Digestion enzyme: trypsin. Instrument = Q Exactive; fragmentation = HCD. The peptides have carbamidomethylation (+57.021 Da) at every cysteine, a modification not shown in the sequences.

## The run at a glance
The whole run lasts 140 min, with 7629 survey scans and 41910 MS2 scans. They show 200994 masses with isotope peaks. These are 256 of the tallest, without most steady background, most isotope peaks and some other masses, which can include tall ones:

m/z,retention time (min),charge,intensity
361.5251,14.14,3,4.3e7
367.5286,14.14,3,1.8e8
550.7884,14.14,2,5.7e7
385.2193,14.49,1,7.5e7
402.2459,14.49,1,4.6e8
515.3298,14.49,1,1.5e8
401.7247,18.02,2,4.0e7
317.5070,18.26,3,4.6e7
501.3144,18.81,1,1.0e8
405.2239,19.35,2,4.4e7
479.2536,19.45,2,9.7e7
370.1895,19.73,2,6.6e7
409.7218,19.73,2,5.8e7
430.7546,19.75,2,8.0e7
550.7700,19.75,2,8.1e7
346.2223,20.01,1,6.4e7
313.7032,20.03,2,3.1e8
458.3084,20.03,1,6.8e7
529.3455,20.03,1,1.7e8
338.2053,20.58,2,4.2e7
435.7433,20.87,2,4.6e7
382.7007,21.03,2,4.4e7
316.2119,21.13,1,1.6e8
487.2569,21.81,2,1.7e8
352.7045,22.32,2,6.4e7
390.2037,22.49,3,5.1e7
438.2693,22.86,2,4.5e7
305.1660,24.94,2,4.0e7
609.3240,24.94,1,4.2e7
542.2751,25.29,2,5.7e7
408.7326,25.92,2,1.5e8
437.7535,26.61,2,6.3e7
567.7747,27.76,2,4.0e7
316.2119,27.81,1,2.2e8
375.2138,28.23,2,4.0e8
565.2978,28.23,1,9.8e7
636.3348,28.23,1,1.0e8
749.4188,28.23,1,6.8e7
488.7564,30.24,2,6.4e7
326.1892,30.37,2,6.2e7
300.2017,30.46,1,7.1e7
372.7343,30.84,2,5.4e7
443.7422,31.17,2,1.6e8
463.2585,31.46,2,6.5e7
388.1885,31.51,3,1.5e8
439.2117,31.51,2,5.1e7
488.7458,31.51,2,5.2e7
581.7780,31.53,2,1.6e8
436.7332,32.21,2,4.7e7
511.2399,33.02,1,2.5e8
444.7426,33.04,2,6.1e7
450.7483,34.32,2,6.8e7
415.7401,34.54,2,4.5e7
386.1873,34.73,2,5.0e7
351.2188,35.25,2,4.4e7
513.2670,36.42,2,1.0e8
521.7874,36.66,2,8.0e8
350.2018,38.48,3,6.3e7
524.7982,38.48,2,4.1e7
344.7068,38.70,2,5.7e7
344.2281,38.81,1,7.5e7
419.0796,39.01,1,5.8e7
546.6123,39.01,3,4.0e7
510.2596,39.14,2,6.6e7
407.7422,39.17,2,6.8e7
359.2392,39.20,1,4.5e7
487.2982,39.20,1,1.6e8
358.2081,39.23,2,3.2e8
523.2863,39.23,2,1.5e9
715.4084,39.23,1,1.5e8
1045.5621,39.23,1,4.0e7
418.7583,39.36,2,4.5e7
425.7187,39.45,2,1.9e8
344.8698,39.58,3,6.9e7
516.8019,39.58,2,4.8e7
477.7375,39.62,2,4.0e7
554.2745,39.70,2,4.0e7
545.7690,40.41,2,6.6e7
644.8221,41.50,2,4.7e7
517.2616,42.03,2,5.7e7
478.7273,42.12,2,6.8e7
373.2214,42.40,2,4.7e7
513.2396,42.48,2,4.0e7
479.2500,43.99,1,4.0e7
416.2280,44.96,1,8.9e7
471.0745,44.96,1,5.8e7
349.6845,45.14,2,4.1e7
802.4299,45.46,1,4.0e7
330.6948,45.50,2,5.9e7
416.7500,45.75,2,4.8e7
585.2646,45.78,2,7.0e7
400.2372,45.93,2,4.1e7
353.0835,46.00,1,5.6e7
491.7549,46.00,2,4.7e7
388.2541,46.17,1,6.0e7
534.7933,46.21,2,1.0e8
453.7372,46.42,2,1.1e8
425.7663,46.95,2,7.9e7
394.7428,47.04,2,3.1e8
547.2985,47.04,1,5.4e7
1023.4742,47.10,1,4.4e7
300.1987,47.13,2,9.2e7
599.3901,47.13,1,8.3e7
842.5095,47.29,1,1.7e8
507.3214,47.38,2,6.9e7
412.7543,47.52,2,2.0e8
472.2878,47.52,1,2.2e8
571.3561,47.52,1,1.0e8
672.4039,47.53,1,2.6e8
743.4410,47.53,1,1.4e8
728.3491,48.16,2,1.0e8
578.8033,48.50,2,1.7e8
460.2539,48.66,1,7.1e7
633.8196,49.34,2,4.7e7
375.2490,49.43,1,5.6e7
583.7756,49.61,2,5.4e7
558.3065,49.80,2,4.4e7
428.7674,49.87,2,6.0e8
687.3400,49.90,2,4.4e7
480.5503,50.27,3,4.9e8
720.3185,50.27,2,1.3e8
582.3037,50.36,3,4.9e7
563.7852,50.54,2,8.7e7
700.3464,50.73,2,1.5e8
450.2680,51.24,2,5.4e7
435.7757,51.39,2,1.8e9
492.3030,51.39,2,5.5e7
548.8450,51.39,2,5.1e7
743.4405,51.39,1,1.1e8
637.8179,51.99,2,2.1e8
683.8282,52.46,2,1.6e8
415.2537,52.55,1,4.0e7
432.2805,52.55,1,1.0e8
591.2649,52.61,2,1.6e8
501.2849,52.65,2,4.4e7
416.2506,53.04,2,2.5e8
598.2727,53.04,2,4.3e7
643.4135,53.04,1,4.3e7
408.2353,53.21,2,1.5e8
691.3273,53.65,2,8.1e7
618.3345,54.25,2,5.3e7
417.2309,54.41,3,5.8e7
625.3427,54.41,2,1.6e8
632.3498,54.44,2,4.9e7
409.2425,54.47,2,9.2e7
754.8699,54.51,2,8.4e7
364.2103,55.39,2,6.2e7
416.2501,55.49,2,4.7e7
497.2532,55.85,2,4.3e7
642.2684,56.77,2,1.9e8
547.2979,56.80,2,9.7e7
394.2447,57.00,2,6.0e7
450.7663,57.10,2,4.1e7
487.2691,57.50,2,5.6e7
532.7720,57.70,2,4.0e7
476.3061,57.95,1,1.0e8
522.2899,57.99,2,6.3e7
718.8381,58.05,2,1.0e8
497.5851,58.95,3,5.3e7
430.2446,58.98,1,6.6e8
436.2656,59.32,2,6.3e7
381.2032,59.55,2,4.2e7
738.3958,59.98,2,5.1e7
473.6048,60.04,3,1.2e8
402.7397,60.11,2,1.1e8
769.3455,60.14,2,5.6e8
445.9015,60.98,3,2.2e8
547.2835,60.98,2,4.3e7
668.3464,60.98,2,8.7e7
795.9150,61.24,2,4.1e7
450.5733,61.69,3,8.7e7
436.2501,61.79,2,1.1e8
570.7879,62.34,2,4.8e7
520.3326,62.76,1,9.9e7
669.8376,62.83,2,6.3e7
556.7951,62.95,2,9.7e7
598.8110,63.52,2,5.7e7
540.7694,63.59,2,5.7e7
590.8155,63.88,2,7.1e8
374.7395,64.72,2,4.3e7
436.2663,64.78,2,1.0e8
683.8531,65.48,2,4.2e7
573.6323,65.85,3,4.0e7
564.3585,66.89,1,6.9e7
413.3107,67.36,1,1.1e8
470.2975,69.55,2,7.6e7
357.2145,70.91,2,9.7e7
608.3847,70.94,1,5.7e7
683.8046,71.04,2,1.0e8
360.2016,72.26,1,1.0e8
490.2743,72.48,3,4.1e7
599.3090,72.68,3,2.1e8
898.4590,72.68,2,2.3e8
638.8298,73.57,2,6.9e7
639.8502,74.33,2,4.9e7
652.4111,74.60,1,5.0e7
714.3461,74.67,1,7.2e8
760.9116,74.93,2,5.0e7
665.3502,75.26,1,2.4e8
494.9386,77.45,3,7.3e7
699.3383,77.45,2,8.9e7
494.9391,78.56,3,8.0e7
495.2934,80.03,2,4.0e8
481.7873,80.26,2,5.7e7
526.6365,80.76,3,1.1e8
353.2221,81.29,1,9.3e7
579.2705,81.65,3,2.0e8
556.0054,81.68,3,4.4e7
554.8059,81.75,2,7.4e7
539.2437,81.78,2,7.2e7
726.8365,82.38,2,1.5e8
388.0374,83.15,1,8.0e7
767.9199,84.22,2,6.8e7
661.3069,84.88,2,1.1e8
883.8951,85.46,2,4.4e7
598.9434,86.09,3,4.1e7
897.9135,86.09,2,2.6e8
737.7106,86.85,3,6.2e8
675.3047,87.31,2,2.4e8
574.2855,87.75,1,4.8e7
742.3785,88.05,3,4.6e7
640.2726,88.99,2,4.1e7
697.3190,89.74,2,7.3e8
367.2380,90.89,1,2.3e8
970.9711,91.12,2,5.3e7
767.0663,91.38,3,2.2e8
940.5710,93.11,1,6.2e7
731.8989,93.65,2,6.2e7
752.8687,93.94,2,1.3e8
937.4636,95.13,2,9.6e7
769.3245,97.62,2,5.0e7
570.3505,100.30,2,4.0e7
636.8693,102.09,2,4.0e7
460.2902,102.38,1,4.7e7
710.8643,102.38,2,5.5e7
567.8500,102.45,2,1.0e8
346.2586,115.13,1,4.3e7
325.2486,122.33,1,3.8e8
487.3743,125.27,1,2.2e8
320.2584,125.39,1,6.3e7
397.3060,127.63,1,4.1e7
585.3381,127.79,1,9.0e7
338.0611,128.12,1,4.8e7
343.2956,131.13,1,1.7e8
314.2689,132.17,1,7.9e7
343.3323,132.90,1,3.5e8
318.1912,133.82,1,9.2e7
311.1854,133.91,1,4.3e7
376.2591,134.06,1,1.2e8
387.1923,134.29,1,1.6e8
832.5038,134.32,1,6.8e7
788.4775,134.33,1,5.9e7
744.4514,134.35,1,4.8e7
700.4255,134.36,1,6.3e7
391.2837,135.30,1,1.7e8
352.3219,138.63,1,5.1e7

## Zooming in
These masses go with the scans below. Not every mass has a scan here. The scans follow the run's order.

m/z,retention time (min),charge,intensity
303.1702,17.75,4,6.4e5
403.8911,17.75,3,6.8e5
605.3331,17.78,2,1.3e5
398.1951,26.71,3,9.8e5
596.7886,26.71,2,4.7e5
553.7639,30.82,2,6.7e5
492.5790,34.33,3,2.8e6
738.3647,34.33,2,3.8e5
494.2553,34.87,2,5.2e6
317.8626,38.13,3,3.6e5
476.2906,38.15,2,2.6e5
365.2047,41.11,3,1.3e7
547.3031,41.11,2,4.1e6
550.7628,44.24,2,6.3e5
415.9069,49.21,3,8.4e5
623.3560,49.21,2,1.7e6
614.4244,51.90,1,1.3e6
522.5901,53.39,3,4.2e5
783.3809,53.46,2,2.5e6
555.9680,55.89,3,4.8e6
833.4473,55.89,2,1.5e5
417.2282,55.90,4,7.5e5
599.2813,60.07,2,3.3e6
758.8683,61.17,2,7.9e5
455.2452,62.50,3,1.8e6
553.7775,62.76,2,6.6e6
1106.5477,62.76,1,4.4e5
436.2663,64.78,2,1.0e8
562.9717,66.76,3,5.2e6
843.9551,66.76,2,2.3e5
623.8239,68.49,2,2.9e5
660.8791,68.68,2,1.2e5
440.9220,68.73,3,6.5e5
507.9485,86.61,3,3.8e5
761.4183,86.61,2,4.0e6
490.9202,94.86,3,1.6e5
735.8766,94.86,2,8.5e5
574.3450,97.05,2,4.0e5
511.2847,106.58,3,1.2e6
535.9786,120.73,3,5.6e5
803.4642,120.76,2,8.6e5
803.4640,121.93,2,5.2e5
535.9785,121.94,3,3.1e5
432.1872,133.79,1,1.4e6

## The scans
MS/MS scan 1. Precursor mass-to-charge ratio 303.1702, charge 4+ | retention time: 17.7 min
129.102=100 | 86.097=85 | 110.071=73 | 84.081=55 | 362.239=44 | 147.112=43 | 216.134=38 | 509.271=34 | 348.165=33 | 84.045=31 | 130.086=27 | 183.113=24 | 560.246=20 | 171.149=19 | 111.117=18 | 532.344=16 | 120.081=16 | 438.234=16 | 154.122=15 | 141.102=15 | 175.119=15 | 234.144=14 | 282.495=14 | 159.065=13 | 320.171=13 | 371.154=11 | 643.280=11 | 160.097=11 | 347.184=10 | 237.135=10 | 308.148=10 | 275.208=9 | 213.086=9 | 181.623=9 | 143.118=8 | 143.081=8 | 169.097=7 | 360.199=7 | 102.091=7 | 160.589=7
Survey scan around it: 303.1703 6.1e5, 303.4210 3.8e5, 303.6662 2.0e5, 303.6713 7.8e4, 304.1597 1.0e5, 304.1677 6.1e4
Hits:
- QVHPDTGISKK (secure, 99%)
Fragment assignments: 84.045 [Imm-Q-NH3] | 84.081 [Imm-K-NH3] | 86.097 [Imm-L/I] | 110.071 [Imm-H] | 129.102 [y1-H2O+] | 130.086 [y1-NH3+] | 147.112 [y1+] | 181.623 [y3++] | 213.086 [internal PD] | 216.134 [internal SK] | 237.135 [internal VH] | 275.208 [y2+] | 282.495 [y8+++] | 347.184 [b3-H2O+] | 348.165 [b3-NH3+] | 362.239 [y3+] | 371.154 [internal PDTG] | 532.344 [y5+] | 560.246 [b5-NH3+]

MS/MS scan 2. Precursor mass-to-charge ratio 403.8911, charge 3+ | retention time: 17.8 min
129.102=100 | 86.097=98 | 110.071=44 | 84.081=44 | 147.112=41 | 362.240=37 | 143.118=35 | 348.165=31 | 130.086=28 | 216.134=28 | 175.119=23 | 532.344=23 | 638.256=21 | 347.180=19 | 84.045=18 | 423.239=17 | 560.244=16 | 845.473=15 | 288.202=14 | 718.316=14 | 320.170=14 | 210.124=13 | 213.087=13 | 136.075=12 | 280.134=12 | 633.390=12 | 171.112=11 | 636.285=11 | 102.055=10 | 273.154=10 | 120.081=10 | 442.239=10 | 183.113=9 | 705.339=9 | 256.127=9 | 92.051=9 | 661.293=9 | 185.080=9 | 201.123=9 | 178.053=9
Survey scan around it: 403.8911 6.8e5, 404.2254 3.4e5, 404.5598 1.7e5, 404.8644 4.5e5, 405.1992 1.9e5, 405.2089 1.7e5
Same neutral mass as scan 1, at another charge and at about the same time. Recurring here: that scan's y1+, y3+ and y5+.
Hits:
- QVHPDTGISKK (secure, 99%)
Fragment assignments: 84.045 [Imm-Q-NH3] | 84.081 [Imm-K-NH3] | 86.097 [Imm-L/I] | 110.071 [Imm-H] | 129.102 [y1-H2O+] | 130.086 [y1-NH3+] | 143.118 [internal GI-CO] | 147.112 [y1+] | 171.112 [internal GI] | 183.113 [internal IS-H2O] | 201.123 [internal IS] | 210.124 [b2-H2O+] | 213.087 [internal PD] | 216.134 [internal SK] | 280.134 [b5-H2O++] | 347.180 [b3-H2O+] | 348.165 [b3-NH3+] | 362.240 [y3+] | 423.239 [y8++] | 532.344 [y5+] | 560.244 [b5-NH3+] | 633.390 [y6+] | 661.293 [b6-NH3+] | 718.316 [b7-NH3+] | 845.473 [y8+]

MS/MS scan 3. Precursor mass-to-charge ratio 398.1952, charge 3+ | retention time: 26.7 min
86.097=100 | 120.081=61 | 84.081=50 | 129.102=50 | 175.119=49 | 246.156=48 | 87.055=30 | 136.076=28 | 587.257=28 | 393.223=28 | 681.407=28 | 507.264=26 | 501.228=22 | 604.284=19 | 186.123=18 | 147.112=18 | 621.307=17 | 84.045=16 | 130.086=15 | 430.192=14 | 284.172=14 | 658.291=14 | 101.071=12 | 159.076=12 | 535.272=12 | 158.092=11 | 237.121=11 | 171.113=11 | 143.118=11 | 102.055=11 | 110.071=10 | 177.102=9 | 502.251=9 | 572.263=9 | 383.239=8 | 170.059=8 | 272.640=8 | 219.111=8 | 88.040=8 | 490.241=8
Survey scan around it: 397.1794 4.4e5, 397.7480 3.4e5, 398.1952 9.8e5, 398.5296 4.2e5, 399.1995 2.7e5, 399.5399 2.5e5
Hits:
- GKEDAANNFAR (secure, 99%)
Fragment assignments: 84.045 [Imm-E-H2O] | 84.081 [Imm-K-NH3] | 87.055 [Imm-N] | 88.040 [Imm-D] | 102.055 [Imm-E] | 120.081 [Imm-F] | 158.092 [y1-NH3+] | 175.119 [y1+] | 186.123 [b2+] | 246.156 [y2+] | 393.223 [y3+] | 430.192 [b4+] | 490.241 [y4-NH3+] | 501.228 [b5+] | 507.264 [y4+] | 572.263 [b6+] | 604.284 [y5-NH3+] | 621.307 [y5+]

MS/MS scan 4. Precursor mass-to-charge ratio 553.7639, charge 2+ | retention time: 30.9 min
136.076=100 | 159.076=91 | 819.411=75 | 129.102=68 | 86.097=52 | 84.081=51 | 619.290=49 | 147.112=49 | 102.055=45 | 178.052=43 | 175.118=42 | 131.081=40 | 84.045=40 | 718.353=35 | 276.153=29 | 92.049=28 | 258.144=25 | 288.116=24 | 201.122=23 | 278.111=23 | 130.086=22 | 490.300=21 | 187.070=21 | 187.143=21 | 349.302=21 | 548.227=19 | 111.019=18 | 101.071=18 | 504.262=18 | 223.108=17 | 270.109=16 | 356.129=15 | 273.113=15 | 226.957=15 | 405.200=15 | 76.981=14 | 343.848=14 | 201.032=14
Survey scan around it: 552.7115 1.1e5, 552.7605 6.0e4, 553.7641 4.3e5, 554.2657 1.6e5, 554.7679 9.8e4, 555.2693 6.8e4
Hits:
- TGESVEVEEK (probable, 95%)
Fragment assignments: 84.045 [Imm-E-H2O] | 84.081 [Imm-K-NH3] | 102.055 [Imm-E] | 129.102 [y1-H2O+] | 130.086 [y1-NH3+] | 131.081 [a2+] | 147.112 [y1+] | 159.076 [b2+] | 258.144 [y2-H2O+] | 270.109 [b3-H2O+] | 276.153 [y2+] | 288.116 [b3+] | 405.200 [y3+] | 504.262 [y4+] | 819.411 [y7+]

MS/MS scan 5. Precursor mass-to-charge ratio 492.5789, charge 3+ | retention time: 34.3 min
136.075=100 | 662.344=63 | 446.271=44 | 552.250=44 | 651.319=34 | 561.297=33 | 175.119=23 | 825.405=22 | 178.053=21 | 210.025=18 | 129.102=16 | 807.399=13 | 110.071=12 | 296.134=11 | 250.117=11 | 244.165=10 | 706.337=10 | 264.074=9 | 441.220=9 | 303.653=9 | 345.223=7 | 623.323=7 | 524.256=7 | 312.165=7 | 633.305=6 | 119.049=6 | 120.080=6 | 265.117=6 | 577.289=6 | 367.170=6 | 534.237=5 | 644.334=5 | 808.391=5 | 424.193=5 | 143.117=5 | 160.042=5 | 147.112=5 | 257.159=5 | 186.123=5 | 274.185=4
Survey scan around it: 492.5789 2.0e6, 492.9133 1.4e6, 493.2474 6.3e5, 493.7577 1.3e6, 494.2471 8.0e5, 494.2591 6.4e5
Hits:
- TGHAGQVYTDTAVR (secure, 99%)
Fragment assignments: 110.071 [Imm-H] | 136.075 [Imm-Y] | 175.119 [y1+] | 257.159 [y2-NH3+] | 265.117 [internal YT] | 274.185 [y2+] | 296.134 [b3+] | 345.223 [y3+] | 367.170 [b4+] | 424.193 [b5+] | 446.271 [y4+] | 524.256 [a6+] | 534.237 [b6-H2O+] | 552.250 [b6+] | 561.297 [y5+] | 623.323 [a7+] | 633.305 [b7-H2O+] | 644.334 [y6-H2O+] | 651.319 [b7+] | 662.344 [y6+] | 807.399 [y7-H2O+] | 825.405 [y7+]

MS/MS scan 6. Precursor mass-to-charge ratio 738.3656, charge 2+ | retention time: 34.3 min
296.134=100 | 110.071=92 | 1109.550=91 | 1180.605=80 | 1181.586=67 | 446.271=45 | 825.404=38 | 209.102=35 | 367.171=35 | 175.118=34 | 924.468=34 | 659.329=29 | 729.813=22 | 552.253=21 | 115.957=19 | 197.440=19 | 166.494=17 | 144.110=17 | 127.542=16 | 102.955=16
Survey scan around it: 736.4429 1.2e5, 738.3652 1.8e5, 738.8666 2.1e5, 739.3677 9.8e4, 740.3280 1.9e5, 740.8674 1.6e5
The same neutral mass as scan 5, at another charge and at about the same time. Recurring here: that scan's b3+, b4+, b6+, y1+, y4+ and y7+.
Hits:
- TGHAGQVYTDTAVR (secure, 99%)
Fragment assignments: 110.071 [Imm-H] | 175.118 [y1+] | 209.102 [internal HA] | 296.134 [b3+] | 367.171 [b4+] | 446.271 [y4+] | 552.253 [b6+] | 659.329 [y12++] | 825.404 [y7+] | 924.468 [y8+] | 1109.550 [y10+] | 1180.605 [y11+]

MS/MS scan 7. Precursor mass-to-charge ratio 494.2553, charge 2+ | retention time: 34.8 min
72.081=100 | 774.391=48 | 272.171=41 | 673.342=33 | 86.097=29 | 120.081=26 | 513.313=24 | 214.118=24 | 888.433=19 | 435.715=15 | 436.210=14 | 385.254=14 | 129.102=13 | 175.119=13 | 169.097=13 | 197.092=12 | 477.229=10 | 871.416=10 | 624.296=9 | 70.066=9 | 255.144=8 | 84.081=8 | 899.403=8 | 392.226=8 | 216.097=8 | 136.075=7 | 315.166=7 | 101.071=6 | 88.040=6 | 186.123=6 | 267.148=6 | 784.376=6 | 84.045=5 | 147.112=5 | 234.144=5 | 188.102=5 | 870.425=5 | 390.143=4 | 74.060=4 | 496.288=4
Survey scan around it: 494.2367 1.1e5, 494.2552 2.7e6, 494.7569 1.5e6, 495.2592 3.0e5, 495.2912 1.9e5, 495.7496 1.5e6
Hits:
- VNTCQLPR (secure, 99%)
Fragment assignments: 70.066 [Imm-P] | 72.081 [Imm-V] | 74.060 [Imm-T] | 84.045 [Imm-Q-NH3] | 86.097 [Imm-L/I] | 101.071 [Imm-Q] | 175.119 [y1+] | 186.123 [a2+] | 188.102 [internal NT-CO] | 197.092 [b2-NH3+] | 214.118 [b2+] | 216.097 [internal NT] | 255.144 [y2-NH3+] | 272.171 [y2+] | 315.166 [b3+] | 385.254 [y3+] | 390.143 [internal TCQ] | 435.715 [y7-H2O++] | 436.210 [y7-NH3++] | 496.288 [y4-NH3+] | 513.313 [y4+] | 673.342 [y5+] | 774.391 [y6+] | 870.425 [y7-H2O+] | 888.433 [y7+]

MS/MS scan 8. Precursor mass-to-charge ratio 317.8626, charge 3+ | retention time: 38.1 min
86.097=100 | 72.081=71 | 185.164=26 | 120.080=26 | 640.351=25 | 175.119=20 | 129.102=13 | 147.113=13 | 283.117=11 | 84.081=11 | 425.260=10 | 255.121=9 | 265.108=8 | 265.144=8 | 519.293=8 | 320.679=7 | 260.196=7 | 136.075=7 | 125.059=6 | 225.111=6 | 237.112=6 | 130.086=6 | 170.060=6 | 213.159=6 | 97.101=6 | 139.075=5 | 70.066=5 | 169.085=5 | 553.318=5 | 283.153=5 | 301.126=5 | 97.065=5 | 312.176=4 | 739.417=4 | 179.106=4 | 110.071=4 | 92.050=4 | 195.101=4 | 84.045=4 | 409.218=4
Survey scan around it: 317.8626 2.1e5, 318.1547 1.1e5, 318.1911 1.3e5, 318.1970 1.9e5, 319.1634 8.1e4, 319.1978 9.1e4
Hits:
- VIVSQLHR (secure, 99%)
Fragment assignments: 72.081 [Imm-V] | 84.045 [Imm-Q-NH3] | 86.097 [Imm-L/I] | 110.071 [Imm-H] | 175.119 [y1+] | 185.164 [a2+] | 213.159 [b2+] | 312.176 [y2+] | 320.679 [y5++] | 425.260 [y3+] | 553.318 [y4+] | 640.351 [y5+] | 739.417 [y6+]

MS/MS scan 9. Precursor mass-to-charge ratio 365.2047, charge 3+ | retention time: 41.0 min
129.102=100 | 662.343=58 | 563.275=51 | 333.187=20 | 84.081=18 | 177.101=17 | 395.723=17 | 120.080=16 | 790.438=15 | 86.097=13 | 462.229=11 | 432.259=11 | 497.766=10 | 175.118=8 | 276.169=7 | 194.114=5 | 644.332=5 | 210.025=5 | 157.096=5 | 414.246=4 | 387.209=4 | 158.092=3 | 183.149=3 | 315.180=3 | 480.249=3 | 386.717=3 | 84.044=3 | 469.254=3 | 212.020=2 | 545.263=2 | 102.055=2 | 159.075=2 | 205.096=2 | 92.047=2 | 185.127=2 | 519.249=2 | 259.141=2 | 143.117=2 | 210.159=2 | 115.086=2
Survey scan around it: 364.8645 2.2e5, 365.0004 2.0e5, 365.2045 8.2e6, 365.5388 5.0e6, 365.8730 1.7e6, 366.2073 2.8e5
Hits:
- VGFKVTEGTR (secure, 99%)
Fragment assignments: 84.044 [Imm-E-H2O] | 84.081 [Imm-K-NH3] | 102.055 [Imm-E] | 120.080 [Imm-F] | 129.102 [a2+] | 157.096 [b2+] | 158.092 [y1-NH3+] | 159.075 [internal GT] | 175.118 [y1+] | 177.101 [internal GF-CO] | 205.096 [internal GF] | 259.141 [y2-NH3+] | 276.169 [internal FK] | 333.187 [y3+] | 386.717 [y7-H2O++] | 387.209 [y7-NH3++] | 395.723 [y7++] | 414.246 [b4-H2O+] | 432.259 [b4+] | 462.229 [y4+] | 469.254 [y8++] | 497.766 [y9++] | 545.263 [y5-H2O+] | 563.275 [y5+] | 644.332 [y6-H2O+] | 662.343 [y6+] | 790.438 [y7+]

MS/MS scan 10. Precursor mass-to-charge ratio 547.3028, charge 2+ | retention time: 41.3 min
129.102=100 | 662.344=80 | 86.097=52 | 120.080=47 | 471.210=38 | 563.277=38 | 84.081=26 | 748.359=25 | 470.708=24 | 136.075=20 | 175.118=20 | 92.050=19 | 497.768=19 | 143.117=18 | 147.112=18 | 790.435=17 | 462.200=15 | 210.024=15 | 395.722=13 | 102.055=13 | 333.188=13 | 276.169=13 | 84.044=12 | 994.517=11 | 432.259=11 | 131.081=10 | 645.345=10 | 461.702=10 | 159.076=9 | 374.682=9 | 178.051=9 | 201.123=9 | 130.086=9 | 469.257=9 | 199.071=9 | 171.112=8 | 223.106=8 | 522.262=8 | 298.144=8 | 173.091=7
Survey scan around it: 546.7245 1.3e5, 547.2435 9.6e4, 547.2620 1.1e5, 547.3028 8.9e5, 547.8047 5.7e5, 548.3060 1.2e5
Same neutral mass as scan 9, in a different charge state and at about the same time. Recurring here: that scan's y1+, y3+, y5+, y6+, y7+, y7++, y8++ and y9++.
Hits:
- VGFKVTEGTR (secure, 99%)
Fragment assignments: 84.044 [Imm-E-H2O] | 84.081 [Imm-K-NH3] | 102.055 [Imm-E] | 120.080 [Imm-F] | 129.102 [a2+] | 131.081 [internal GT-CO] | 159.076 [internal GT] | 175.118 [y1+] | 201.123 [internal VT] | 276.169 [internal FK] | 333.188 [y3+] | 395.722 [y7++] | 432.259 [b4+] | 469.257 [y8++] | 497.768 [y9++] | 563.277 [y5+] | 662.344 [y6+] | 790.435 [y7+]

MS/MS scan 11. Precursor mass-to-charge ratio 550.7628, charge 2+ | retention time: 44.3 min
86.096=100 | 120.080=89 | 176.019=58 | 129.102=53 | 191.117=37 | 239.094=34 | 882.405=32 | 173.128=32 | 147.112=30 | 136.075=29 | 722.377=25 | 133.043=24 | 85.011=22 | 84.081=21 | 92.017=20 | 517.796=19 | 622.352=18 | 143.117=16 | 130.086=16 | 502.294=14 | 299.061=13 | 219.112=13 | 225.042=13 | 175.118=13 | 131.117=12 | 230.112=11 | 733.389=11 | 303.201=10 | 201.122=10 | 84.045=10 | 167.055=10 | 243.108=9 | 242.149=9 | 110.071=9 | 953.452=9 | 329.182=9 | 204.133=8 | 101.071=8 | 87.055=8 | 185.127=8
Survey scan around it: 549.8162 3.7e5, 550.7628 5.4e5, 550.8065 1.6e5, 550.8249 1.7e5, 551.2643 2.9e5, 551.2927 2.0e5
Hits:
- FACGYAQGVK (secure, 99%)
Fragment assignments: 84.045 [Imm-Q-NH3] | 84.081 [Imm-K-NH3] | 101.071 [Imm-Q] | 120.080 [Imm-F] | 129.102 [y1-H2O+] | 130.086 [y1-NH3+] | 133.043 [Imm-C(cam)] | 136.075 [Imm-Y] | 147.112 [y1+] | 191.117 [a2+] | 219.112 [b2+] | 303.201 [y3+] | 502.294 [y5+] | 722.377 [y7+] | 882.405 [y8+] | 953.452 [y9+]

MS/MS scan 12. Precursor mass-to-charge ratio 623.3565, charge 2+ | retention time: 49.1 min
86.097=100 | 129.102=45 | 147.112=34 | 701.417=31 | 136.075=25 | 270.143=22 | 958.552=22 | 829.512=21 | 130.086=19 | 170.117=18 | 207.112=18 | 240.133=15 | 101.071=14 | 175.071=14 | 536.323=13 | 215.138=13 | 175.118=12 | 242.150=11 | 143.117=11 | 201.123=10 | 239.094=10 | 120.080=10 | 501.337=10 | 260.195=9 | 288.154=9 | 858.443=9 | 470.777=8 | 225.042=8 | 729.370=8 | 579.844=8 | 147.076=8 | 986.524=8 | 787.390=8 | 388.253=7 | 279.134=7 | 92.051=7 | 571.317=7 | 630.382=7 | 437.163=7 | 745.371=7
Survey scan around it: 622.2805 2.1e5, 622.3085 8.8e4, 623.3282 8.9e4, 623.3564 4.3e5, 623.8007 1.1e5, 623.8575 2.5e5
Hits:
- SSIEKAELQIK (secure, 99%)
Fragment assignments: 86.097 [Imm-L/I] | 101.071 [Imm-Q] | 129.102 [y1-H2O+] | 130.086 [y1-NH3+] | 147.076 [a2+] | 147.112 [y1+] | 175.071 [b2+] | 201.123 [internal SI] | 242.150 [internal LQ] | 260.195 [y2+] | 270.143 [b3-H2O+] | 288.154 [b3+] | 388.253 [y3+] | 470.777 [y8-H2O++] | 501.337 [y4+] | 536.323 [y9++] | 571.317 [y10-NH3++] | 579.844 [y10++] | 630.382 [y5+] | 701.417 [y6+] | 745.371 [b7+] | 829.512 [y7+] | 858.443 [b8+] | 958.552 [y8+] | 986.524 [b9+]

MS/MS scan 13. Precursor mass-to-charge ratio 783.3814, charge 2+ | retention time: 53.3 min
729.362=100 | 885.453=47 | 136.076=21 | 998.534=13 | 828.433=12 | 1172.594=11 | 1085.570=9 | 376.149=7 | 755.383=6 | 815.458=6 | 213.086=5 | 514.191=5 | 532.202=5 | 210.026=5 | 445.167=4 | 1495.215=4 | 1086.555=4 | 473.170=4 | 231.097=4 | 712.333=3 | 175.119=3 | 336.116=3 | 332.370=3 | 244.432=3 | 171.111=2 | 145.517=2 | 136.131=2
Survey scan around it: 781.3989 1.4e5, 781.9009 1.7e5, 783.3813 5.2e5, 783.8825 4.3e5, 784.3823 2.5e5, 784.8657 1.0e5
Hits:
- ETYSSLGVPANSNAR (secure, 99%)
Fragment assignments: 136.076 [Imm-Y] | 171.111 [internal LG] | 175.119 [y1+] | 213.086 [b2-H2O+] | 231.097 [b2+] | 376.149 [b3-H2O+] | 712.333 [y7-NH3+] | 729.362 [y7+] | 828.433 [y8+] | 885.453 [y9+] | 998.534 [y10+] | 1085.570 [y11+] | 1172.594 [y12+]

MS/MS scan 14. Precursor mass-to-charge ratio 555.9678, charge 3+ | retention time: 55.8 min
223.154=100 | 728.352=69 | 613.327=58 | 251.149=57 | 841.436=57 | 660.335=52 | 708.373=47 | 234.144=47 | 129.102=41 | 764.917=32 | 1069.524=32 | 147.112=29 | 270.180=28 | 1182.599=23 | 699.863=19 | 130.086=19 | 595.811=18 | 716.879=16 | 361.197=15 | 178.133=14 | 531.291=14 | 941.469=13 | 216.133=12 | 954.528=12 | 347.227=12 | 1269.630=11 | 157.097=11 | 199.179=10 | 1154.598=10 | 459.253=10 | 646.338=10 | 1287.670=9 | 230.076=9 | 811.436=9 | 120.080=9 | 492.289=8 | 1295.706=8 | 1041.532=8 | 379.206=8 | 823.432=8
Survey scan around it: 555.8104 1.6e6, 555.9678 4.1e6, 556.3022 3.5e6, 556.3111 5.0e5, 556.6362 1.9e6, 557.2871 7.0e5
Hits:
- HIQLAIRNDEELSK (secure, 99%)
Fragment assignments: 129.102 [y1-H2O+] | 130.086 [y1-NH3+] | 147.112 [y1+] | 216.133 [y2-H2O+] | 223.154 [a2+] | 230.076 [internal ND] | 234.144 [y2+] | 251.149 [b2+] | 347.227 [y3+] | 361.197 [b3-H2O+] | 379.206 [b3+] | 492.289 [b4+] | 531.291 [b9++] | 595.811 [b10++] | 660.335 [b11++] | 699.863 [y12-NH3++] | 708.373 [y12++] | 716.879 [b12++] | 764.917 [y13++]
Apparently also in the isolation window: GVILDGPPGTGK [z=2] - 157.097 [b2+] | 270.180 [b3+] | 459.253 [y5+] | 613.327 [y7+] | 728.352 [y8+] | 841.436 [y9+]

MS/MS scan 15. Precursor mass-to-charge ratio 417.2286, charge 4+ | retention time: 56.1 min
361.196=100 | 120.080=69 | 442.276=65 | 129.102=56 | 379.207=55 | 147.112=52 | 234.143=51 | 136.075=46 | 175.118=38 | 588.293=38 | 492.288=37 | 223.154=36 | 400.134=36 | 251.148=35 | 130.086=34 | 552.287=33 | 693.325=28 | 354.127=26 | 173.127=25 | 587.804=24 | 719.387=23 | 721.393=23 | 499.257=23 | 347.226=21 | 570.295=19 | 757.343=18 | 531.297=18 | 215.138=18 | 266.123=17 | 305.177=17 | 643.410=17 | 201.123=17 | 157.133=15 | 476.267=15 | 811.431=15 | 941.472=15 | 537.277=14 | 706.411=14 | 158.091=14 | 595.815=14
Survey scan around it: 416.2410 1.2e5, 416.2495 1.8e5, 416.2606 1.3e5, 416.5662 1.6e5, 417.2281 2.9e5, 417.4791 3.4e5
Same neutral mass as scan 14, at another charge and at about the same time. Shared peaks include scan 14's b2+, b3+, b4+, b9++, b10++, y1+, y2+ and y3+.
Hits:
- HIQLAIRNDEELSK (secure, 99%)
Fragment assignments: 129.102 [y1-H2O+] | 130.086 [y1-NH3+] | 147.112 [y1+] | 173.127 [internal LS-CO] | 201.123 [internal LS] | 223.154 [a2+] | 234.143 [y2+] | 251.148 [b2+] | 347.226 [y3+] | 361.196 [b3-H2O+] | 379.207 [b3+] | 476.267 [y4+] | 492.288 [b4+] | 499.257 [internal IRND] | 531.297 [b9++] | 552.287 [y9++] | 587.804 [y10++] | 595.815 [b10++]

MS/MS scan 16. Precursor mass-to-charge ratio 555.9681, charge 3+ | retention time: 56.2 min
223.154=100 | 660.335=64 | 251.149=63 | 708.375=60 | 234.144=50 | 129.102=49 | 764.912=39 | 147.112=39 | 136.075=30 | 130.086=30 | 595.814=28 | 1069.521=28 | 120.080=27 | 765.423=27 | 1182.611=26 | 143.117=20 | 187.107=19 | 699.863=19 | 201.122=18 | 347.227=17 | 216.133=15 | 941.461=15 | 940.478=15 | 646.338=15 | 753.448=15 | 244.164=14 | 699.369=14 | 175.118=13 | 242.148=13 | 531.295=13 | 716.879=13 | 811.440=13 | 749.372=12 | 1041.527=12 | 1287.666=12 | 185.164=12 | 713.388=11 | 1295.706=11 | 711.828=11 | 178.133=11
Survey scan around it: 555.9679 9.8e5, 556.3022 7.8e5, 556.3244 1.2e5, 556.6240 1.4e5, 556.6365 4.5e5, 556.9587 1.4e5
The same precursor as scan 14 and at about the same time. Shared peaks include scan 14's b10++, b11++, b12++, y1+, y2+, y3+, y12++ and y13++.
Hits:
- HIQLAIRNDEELSK (secure, 99%)
Fragment assignments: 129.102 [y1-H2O+] | 130.086 [y1-NH3+] | 147.112 [y1+] | 201.122 [internal LS] | 216.133 [y2-H2O+] | 223.154 [a2+] | 234.144 [y2+] | 242.148 [internal IQ] | 251.149 [b2+] | 347.227 [y3+] | 531.295 [b9++] | 595.814 [b10++] | 660.335 [b11++] | 699.369 [y12-H2O++] | 699.863 [y12-NH3++] | 708.375 [y12++] | 716.879 [b12++] | 764.912 [y13++]

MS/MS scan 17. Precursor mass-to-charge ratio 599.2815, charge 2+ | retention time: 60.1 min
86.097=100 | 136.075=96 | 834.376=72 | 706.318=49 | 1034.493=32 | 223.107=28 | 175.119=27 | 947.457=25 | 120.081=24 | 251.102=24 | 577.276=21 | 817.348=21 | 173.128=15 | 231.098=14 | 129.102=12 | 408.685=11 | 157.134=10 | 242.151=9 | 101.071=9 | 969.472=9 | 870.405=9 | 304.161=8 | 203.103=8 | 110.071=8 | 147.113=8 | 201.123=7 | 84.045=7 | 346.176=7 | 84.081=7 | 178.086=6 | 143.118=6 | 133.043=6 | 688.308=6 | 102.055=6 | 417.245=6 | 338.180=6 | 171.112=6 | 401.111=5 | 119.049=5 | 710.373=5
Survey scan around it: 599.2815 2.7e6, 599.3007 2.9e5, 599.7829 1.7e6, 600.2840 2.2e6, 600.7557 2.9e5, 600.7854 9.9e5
Hits:
- YSIQECIER (secure, 99%)
Fragment assignments: 84.045 [Imm-E-H2O] | 86.097 [Imm-L/I] | 101.071 [Imm-Q] | 102.055 [Imm-E] | 133.043 [Imm-C(cam)] | 136.075 [Imm-Y] | 173.128 [internal SI-CO] | 175.119 [y1+] | 201.123 [internal SI] | 223.107 [a2+] | 242.151 [internal IQ] | 251.102 [b2+] | 304.161 [y2+] | 346.176 [b3-H2O+] | 408.685 [y6-H2O++] | 417.245 [y3+] | 577.276 [y4+] | 688.308 [y5-H2O+] | 706.318 [y5+] | 817.348 [y6-NH3+] | 834.376 [y6+] | 947.457 [y7+] | 1034.493 [y8+]

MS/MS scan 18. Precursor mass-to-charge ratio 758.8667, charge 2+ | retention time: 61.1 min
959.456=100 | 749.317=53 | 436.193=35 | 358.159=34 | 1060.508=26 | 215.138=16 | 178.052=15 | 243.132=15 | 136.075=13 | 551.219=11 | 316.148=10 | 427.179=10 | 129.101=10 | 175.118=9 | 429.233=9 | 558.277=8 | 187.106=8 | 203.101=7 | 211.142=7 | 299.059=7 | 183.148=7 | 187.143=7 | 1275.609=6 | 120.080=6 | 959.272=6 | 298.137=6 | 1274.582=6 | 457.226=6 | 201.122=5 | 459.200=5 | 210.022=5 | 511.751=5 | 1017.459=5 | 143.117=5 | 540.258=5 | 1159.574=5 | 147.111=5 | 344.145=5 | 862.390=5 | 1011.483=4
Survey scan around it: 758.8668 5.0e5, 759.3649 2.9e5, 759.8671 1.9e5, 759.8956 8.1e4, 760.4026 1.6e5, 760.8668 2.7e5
Hits: unknown

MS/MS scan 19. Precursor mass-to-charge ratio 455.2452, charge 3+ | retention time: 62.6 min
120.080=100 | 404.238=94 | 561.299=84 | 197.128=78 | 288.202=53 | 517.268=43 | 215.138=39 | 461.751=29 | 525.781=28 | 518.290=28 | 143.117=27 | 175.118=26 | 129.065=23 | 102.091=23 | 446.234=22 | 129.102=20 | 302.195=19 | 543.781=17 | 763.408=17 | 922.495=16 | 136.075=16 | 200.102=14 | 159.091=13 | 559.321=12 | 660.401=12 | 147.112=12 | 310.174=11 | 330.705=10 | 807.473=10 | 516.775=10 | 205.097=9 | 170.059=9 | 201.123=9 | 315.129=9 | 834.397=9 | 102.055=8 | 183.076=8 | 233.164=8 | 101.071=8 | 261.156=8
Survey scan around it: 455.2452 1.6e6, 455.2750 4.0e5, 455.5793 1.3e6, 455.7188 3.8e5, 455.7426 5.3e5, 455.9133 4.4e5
Hits: none found

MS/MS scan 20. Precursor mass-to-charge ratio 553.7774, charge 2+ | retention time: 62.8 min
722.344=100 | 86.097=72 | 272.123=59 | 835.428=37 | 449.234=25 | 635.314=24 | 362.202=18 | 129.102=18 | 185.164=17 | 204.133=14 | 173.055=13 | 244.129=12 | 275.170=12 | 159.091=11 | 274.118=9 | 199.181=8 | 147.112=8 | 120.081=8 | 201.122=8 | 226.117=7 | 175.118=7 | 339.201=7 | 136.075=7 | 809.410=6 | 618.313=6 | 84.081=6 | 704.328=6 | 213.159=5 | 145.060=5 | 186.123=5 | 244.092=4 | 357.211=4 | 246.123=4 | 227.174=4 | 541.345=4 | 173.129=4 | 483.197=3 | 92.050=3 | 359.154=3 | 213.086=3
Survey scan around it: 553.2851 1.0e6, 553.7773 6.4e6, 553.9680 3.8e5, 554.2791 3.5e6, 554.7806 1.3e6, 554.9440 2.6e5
Hits:
- GDVISWSSAGK (secure, 99%)
Fragment assignments: 84.081 [Imm-K-NH3] | 86.097 [Imm-L/I] | 129.102 [y1-H2O+] | 145.060 [a2+] | 147.112 [y1+] | 159.091 [Imm-W] | 173.055 [b2+] | 173.129 [internal IS-CO] | 185.164 [internal VI-CO] | 186.123 [y2-H2O+] | 201.122 [internal IS] | 204.133 [y2+] | 213.159 [internal VI] | 244.129 [a3+] | 246.123 [internal SW-CO] | 272.123 [b3+] | 274.118 [internal SW] | 275.170 [y3+] | 362.202 [y4+] | 449.234 [y5+] | 635.314 [y6+] | 704.328 [y7-H2O+] | 722.344 [y7+] | 835.428 [y8+]

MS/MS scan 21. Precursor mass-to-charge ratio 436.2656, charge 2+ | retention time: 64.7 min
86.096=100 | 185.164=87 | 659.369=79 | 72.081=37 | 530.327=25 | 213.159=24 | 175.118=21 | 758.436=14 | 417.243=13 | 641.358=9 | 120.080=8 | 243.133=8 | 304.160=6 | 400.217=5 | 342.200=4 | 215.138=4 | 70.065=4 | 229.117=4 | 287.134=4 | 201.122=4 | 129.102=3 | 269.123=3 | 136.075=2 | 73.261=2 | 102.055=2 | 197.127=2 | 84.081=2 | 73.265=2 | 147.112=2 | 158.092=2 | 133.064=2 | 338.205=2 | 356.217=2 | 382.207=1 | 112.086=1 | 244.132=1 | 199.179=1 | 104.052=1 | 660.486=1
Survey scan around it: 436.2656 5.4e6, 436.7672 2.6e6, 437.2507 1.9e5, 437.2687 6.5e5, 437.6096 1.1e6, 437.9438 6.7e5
Hits: none found

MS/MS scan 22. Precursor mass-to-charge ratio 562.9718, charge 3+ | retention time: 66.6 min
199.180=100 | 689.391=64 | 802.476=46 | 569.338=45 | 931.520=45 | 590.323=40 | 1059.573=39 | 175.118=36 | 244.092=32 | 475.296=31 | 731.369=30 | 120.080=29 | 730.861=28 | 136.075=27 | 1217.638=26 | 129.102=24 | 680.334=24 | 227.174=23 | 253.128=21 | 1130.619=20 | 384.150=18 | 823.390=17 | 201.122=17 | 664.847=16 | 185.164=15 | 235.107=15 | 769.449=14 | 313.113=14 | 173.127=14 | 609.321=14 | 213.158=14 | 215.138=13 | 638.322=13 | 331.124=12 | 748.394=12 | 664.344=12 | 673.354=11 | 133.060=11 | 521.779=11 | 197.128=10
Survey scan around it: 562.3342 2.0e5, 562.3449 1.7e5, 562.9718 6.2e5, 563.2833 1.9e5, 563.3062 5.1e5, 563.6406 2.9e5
Hits:
- LIDQSAQEIVDTAKR (secure, 99%)
Fragment assignments: 175.118 [y1+] | 185.164 [internal IV-CO] | 199.180 [a2+] | 213.158 [internal IV] | 227.174 [b2+] | 244.092 [internal DQ] | 313.113 [internal DQS-H2O] | 331.124 [internal DQS] | 475.296 [y4+] | 521.779 [y9-NH3++] | 590.323 [y5+] | 609.321 [y11++] | 664.344 [y12-H2O++] | 664.847 [y12-NH3++] | 673.354 [y12++] | 689.391 [y6+] | 730.861 [y13++] | 731.369 [y13++ isotope] | 802.476 [y7+] | 931.520 [y8+] | 1059.573 [y9+] | 1130.619 [y10+] | 1217.638 [y11+]

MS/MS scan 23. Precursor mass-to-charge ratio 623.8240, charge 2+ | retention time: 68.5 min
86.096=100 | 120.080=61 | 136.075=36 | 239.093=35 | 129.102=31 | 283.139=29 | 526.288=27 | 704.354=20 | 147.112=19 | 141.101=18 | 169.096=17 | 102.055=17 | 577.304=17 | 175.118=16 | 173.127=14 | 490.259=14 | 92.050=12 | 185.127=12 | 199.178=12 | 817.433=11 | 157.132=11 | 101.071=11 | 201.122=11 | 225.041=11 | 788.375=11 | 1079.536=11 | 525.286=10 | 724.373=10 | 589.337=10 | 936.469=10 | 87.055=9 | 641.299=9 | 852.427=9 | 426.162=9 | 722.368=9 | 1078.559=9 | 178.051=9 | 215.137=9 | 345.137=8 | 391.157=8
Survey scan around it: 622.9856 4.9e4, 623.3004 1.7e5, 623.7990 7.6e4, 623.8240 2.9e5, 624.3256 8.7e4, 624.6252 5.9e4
Hits:
- PANFLDVGGGATK (secure, 99%)
Fragment assignments: 86.096 [Imm-L/I] | 87.055 [Imm-N] | 120.080 [Imm-F] | 129.102 [y1-H2O+] | 141.101 [a2+] | 147.112 [y1+] | 169.096 [b2+] | 283.139 [b3+] | 490.259 [y6+] | 525.286 [b5-H2O+] | 589.337 [y7+] | 641.299 [b6-NH3+] | 704.354 [y8+] | 817.433 [y9+] | 1078.559 [y11+]

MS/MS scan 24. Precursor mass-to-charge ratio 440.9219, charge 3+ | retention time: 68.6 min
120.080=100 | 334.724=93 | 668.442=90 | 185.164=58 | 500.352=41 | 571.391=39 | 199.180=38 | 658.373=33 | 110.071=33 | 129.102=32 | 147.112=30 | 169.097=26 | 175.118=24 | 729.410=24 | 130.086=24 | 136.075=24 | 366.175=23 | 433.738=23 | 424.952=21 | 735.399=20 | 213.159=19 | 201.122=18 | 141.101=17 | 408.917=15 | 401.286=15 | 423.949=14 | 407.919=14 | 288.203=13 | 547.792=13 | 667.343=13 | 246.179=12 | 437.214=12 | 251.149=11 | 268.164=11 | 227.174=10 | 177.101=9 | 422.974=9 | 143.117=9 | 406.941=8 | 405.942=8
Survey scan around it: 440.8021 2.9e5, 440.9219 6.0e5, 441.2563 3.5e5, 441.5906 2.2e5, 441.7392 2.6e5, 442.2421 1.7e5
Hits:
- LIDLHAPSEVVK (secure, 99%)
Fragment assignments: 110.071 [Imm-H] | 129.102 [y1-H2O+] | 130.086 [y1-NH3+] | 147.112 [y1+] | 199.180 [a2+] | 227.174 [b2+] | 246.179 [y2+] | 366.175 [internal DLH] | 433.738 [y8++] | 437.214 [internal DLHA] | 547.792 [y10++] | 658.373 [y6+] | 729.410 [y7+]

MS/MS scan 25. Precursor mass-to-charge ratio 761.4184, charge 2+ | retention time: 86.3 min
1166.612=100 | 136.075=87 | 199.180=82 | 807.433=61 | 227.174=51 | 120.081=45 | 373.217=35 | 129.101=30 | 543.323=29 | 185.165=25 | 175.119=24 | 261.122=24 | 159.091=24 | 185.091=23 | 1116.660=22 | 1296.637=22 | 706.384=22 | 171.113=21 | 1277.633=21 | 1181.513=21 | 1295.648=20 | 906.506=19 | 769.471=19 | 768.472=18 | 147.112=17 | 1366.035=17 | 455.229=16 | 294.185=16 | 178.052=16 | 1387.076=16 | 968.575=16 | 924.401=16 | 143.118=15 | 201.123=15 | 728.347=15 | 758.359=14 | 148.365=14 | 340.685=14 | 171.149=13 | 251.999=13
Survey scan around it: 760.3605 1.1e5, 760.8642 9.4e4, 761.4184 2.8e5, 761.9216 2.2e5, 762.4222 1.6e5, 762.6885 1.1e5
Hits:
- LIEPYVTYGIPTR (secure, 99%)
Fragment assignments: 136.075 [Imm-Y] | 143.118 [internal GI-CO] | 171.113 [internal GI] | 175.119 [y1+] | 199.180 [a2+] | 201.123 [internal VT] | 227.174 [b2+] | 261.122 [internal PY] | 373.217 [y3+] | 543.323 [y5+] | 706.384 [y6+] | 807.433 [y7+] | 906.506 [y8+] | 1166.612 [y10+] | 1295.648 [y11+]

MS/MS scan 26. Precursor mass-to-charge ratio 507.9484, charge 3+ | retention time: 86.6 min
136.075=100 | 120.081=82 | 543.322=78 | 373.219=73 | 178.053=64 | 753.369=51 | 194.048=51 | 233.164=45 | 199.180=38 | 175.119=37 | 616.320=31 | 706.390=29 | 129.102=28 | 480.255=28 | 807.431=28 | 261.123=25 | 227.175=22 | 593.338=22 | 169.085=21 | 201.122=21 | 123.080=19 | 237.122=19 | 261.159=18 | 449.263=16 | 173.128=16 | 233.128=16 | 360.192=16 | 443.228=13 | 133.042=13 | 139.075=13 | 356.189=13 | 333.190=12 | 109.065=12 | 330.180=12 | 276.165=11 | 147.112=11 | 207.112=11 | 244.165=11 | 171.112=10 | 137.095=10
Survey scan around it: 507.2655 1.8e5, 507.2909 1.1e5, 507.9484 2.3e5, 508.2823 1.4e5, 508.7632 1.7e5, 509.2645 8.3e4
Same neutral mass as scan 25, at another charge and at about the same time. Shared peaks include that scan's b2+, y1+, y3+, y5+, y6+ and y7+.
Hits:
- LIEPYVTYGIPTR (secure, 99%)
Fragment assignments: 136.075 [Imm-Y] | 175.119 [y1+] | 199.180 [a2+] | 227.175 [b2+] | 276.165 [y2+] | 356.189 [y3-NH3+] | 360.192 [internal PYV] | 373.219 [y3+] | 543.322 [y5+] | 706.390 [y6+] | 807.431 [y7+]

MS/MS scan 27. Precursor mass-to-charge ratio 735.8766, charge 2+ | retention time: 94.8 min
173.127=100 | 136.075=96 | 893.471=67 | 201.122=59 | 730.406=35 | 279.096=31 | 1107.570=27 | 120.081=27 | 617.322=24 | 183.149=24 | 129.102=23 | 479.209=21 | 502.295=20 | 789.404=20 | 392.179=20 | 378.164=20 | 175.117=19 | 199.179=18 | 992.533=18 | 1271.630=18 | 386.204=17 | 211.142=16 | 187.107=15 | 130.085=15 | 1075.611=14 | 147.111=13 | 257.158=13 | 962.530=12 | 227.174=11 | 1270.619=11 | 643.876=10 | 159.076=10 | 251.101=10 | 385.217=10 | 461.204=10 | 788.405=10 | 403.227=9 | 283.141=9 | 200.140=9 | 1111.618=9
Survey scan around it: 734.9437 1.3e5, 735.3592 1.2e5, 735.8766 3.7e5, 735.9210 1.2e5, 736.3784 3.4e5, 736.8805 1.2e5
Hits:
- SLYDVYLDVQQK (secure, 99%)
Fragment assignments: 129.102 [y1-H2O+] | 130.085 [y1-NH3+] | 136.075 [Imm-Y] | 147.111 [y1+] | 173.127 [a2+] | 201.122 [b2+] | 251.101 [internal YD-CO] | 257.158 [y2-H2O+] | 279.096 [internal YD] | 378.164 [internal YDV] | 385.217 [y3-H2O+] | 386.204 [y3-NH3+] | 392.179 [internal LYD] | 403.227 [y3+] | 461.204 [b4-H2O+] | 479.209 [b4+] | 502.295 [y4+] | 617.322 [y5+] | 730.406 [y6+] | 893.471 [y7+] | 992.533 [y8+] | 1107.570 [y9+] | 1270.619 [y10+]

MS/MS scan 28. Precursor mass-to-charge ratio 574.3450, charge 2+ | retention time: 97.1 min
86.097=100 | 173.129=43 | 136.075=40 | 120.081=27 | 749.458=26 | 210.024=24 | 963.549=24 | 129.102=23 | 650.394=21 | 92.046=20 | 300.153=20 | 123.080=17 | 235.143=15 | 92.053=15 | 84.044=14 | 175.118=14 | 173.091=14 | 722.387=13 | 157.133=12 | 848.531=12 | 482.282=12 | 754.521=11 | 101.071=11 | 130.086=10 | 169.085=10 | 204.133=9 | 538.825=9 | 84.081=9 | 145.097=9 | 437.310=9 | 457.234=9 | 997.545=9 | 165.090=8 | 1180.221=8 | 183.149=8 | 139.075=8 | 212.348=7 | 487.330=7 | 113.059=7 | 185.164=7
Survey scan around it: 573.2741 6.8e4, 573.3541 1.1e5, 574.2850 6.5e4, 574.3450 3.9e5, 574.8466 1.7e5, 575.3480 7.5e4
Hits:
- ALDVVYALKR (secure, 99%)
Fragment assignments: 84.081 [Imm-K-NH3] | 86.097 [Imm-L/I] | 136.075 [Imm-Y] | 157.133 [a2+] | 175.118 [y1+] | 300.153 [b3+] | 482.282 [y8++] | 487.330 [y4+] | 538.825 [y9++] | 650.394 [y5+] | 749.458 [y6+] | 848.531 [y7+] | 963.549 [y8+]

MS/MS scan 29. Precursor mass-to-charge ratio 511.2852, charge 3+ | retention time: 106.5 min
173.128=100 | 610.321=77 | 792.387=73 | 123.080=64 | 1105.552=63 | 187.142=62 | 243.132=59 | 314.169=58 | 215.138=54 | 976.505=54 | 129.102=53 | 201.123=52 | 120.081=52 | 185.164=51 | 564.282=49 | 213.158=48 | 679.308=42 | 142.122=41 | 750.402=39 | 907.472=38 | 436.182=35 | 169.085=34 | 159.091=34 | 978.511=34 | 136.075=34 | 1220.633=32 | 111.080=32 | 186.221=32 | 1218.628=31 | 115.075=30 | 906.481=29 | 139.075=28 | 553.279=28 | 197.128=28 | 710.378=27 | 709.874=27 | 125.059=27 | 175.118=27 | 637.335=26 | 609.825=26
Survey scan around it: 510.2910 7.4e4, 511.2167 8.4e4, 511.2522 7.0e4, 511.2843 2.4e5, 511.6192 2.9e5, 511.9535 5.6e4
Hits: unknown

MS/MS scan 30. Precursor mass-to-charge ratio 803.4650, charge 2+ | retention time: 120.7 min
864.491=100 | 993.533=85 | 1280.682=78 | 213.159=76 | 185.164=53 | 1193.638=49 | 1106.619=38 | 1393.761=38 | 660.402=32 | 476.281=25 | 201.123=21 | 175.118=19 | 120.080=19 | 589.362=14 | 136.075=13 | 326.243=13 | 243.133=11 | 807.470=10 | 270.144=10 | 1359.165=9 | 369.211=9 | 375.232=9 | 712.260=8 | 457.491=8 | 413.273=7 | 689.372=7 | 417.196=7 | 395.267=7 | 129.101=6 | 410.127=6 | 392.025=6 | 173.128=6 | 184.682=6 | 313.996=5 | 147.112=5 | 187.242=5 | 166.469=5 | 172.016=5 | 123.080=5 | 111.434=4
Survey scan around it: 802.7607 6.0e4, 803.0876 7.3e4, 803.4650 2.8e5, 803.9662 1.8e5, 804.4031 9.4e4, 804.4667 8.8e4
Hits:
- VLLSSLEGFAITSLR (secure, 99%)
Fragment assignments: 120.080 [Imm-F] | 173.128 [internal LS-CO] | 175.118 [y1+] | 185.164 [a2+] | 201.123 [internal LS] | 213.159 [b2+] | 243.133 [internal LE] | 326.243 [b3+] | 375.232 [y3+] | 395.267 [b4-H2O+] | 413.273 [b4+] | 417.196 [internal SSLE] | 476.281 [y4+] | 589.362 [y5+] | 660.402 [y6+] | 807.470 [y7+] | 864.491 [y8+] | 993.533 [y9+] | 1106.619 [y10+] | 1193.638 [y11+] | 1280.682 [y12+] | 1393.761 [y13+]

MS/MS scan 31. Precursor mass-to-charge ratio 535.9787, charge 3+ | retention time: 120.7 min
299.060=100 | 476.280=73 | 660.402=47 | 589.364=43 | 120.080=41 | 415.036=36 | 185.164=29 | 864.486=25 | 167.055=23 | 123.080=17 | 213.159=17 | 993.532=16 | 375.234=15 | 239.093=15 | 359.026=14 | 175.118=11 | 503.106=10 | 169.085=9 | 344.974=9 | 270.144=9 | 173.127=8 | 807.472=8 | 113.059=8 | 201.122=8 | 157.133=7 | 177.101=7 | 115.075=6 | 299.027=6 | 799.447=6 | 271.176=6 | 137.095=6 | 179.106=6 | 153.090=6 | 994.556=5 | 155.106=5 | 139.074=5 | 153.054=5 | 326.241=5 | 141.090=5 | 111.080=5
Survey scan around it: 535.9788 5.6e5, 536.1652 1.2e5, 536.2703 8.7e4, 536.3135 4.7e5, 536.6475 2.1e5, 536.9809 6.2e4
The same neutral mass as scan 30, in a different charge state and at about the same time. Recurring here: scan 30's y1+, y3+, y4+, y5+, y6+, y7+, y8+ and y9+.
Hits:
- VLLSSLEGFAITSLR (secure, 99%)
Fragment assignments: 120.080 [Imm-F] | 173.127 [internal LS-CO] | 175.118 [y1+] | 185.164 [a2+] | 201.122 [internal LS] | 213.159 [b2+] | 271.176 [y2-NH3+] | 326.241 [b3+] | 375.234 [y3+] | 476.280 [y4+] | 589.364 [y5+] | 660.402 [y6+] | 799.447 [b8+] | 807.472 [y7+] | 864.486 [y8+] | 993.532 [y9+]

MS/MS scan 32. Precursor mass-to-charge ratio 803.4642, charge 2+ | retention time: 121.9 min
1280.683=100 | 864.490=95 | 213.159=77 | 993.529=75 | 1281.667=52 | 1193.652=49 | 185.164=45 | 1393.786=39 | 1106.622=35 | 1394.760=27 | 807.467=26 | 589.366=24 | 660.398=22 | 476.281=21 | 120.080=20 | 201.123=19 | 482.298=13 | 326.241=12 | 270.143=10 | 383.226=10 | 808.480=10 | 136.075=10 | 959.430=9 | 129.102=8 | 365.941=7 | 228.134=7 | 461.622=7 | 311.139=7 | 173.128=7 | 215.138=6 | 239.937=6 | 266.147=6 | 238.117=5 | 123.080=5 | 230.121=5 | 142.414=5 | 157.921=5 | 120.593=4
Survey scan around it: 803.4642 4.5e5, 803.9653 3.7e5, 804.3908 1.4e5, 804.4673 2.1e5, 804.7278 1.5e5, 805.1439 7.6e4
The same neutral mass as scan 31, at another charge. Shared peaks include that scan's b2+, b3+, y4+, y5+, y6+, y7+, y8+ and y9+.
Hits:
- VLLSSLEGFAITSLR (secure, 99%)
Fragment assignments: 120.080 [Imm-F] | 173.128 [internal LS-CO] | 185.164 [a2+] | 201.123 [internal LS] | 213.159 [b2+] | 215.138 [internal IT] | 326.241 [b3+] | 476.281 [y4+] | 482.298 [b5-H2O+] | 589.366 [y5+] | 660.398 [y6+] | 807.467 [y7+] | 864.490 [y8+] | 993.529 [y9+] | 1106.622 [y10+] | 1193.652 [y11+] | 1280.683 [y12+] | 1393.786 [y13+]

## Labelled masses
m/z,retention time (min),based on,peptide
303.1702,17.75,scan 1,QVHPDTGISKK
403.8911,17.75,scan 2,QVHPDTGISKK
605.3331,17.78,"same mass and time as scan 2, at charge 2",QVHPDTGISKK
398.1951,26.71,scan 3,GKEDAANNFAR
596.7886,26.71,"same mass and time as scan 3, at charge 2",GKEDAANNFAR
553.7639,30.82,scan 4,TGESVEVEEK
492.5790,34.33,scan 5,TGHAGQVYTDTAVR
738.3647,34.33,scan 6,TGHAGQVYTDTAVR
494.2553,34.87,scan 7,VNTCQLPR
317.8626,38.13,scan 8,VIVSQLHR
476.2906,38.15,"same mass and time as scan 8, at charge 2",VIVSQLHR
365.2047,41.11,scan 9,VGFKVTEGTR
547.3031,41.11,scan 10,VGFKVTEGTR
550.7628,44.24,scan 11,FACGYAQGVK
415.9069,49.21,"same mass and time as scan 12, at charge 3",SSIEKAELQIK
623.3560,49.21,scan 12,SSIEKAELQIK
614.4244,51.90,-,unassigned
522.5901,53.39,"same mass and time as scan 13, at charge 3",ETYSSLGVPANSNAR
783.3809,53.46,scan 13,ETYSSLGVPANSNAR
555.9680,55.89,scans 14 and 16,HIQLAIRNDEELSK
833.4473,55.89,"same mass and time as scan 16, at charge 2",HIQLAIRNDEELSK
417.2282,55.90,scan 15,HIQLAIRNDEELSK
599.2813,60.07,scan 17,YSIQECIER
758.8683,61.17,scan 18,unassigned
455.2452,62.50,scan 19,unassigned
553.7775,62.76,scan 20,GDVISWSSAGK
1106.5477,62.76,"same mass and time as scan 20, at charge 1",GDVISWSSAGK
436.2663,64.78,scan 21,unassigned
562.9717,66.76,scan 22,LIDQSAQEIVDTAKR
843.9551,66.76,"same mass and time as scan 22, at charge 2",LIDQSAQEIVDTAKR
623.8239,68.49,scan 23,PANFLDVGGGATK
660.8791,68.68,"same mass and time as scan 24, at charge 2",LIDLHAPSEVVK
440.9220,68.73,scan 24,LIDLHAPSEVVK
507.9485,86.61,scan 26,LIEPYVTYGIPTR
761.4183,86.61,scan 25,LIEPYVTYGIPTR
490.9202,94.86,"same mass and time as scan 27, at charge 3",SLYDVYLDVQQK
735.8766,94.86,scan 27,SLYDVYLDVQQK
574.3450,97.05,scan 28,ALDVVYALKR
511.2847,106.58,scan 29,unassigned
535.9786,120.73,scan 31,VLLSSLEGFAITSLR
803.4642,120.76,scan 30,VLLSSLEGFAITSLR
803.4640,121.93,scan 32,VLLSSLEGFAITSLR
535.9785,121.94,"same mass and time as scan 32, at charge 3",VLLSSLEGFAITSLR
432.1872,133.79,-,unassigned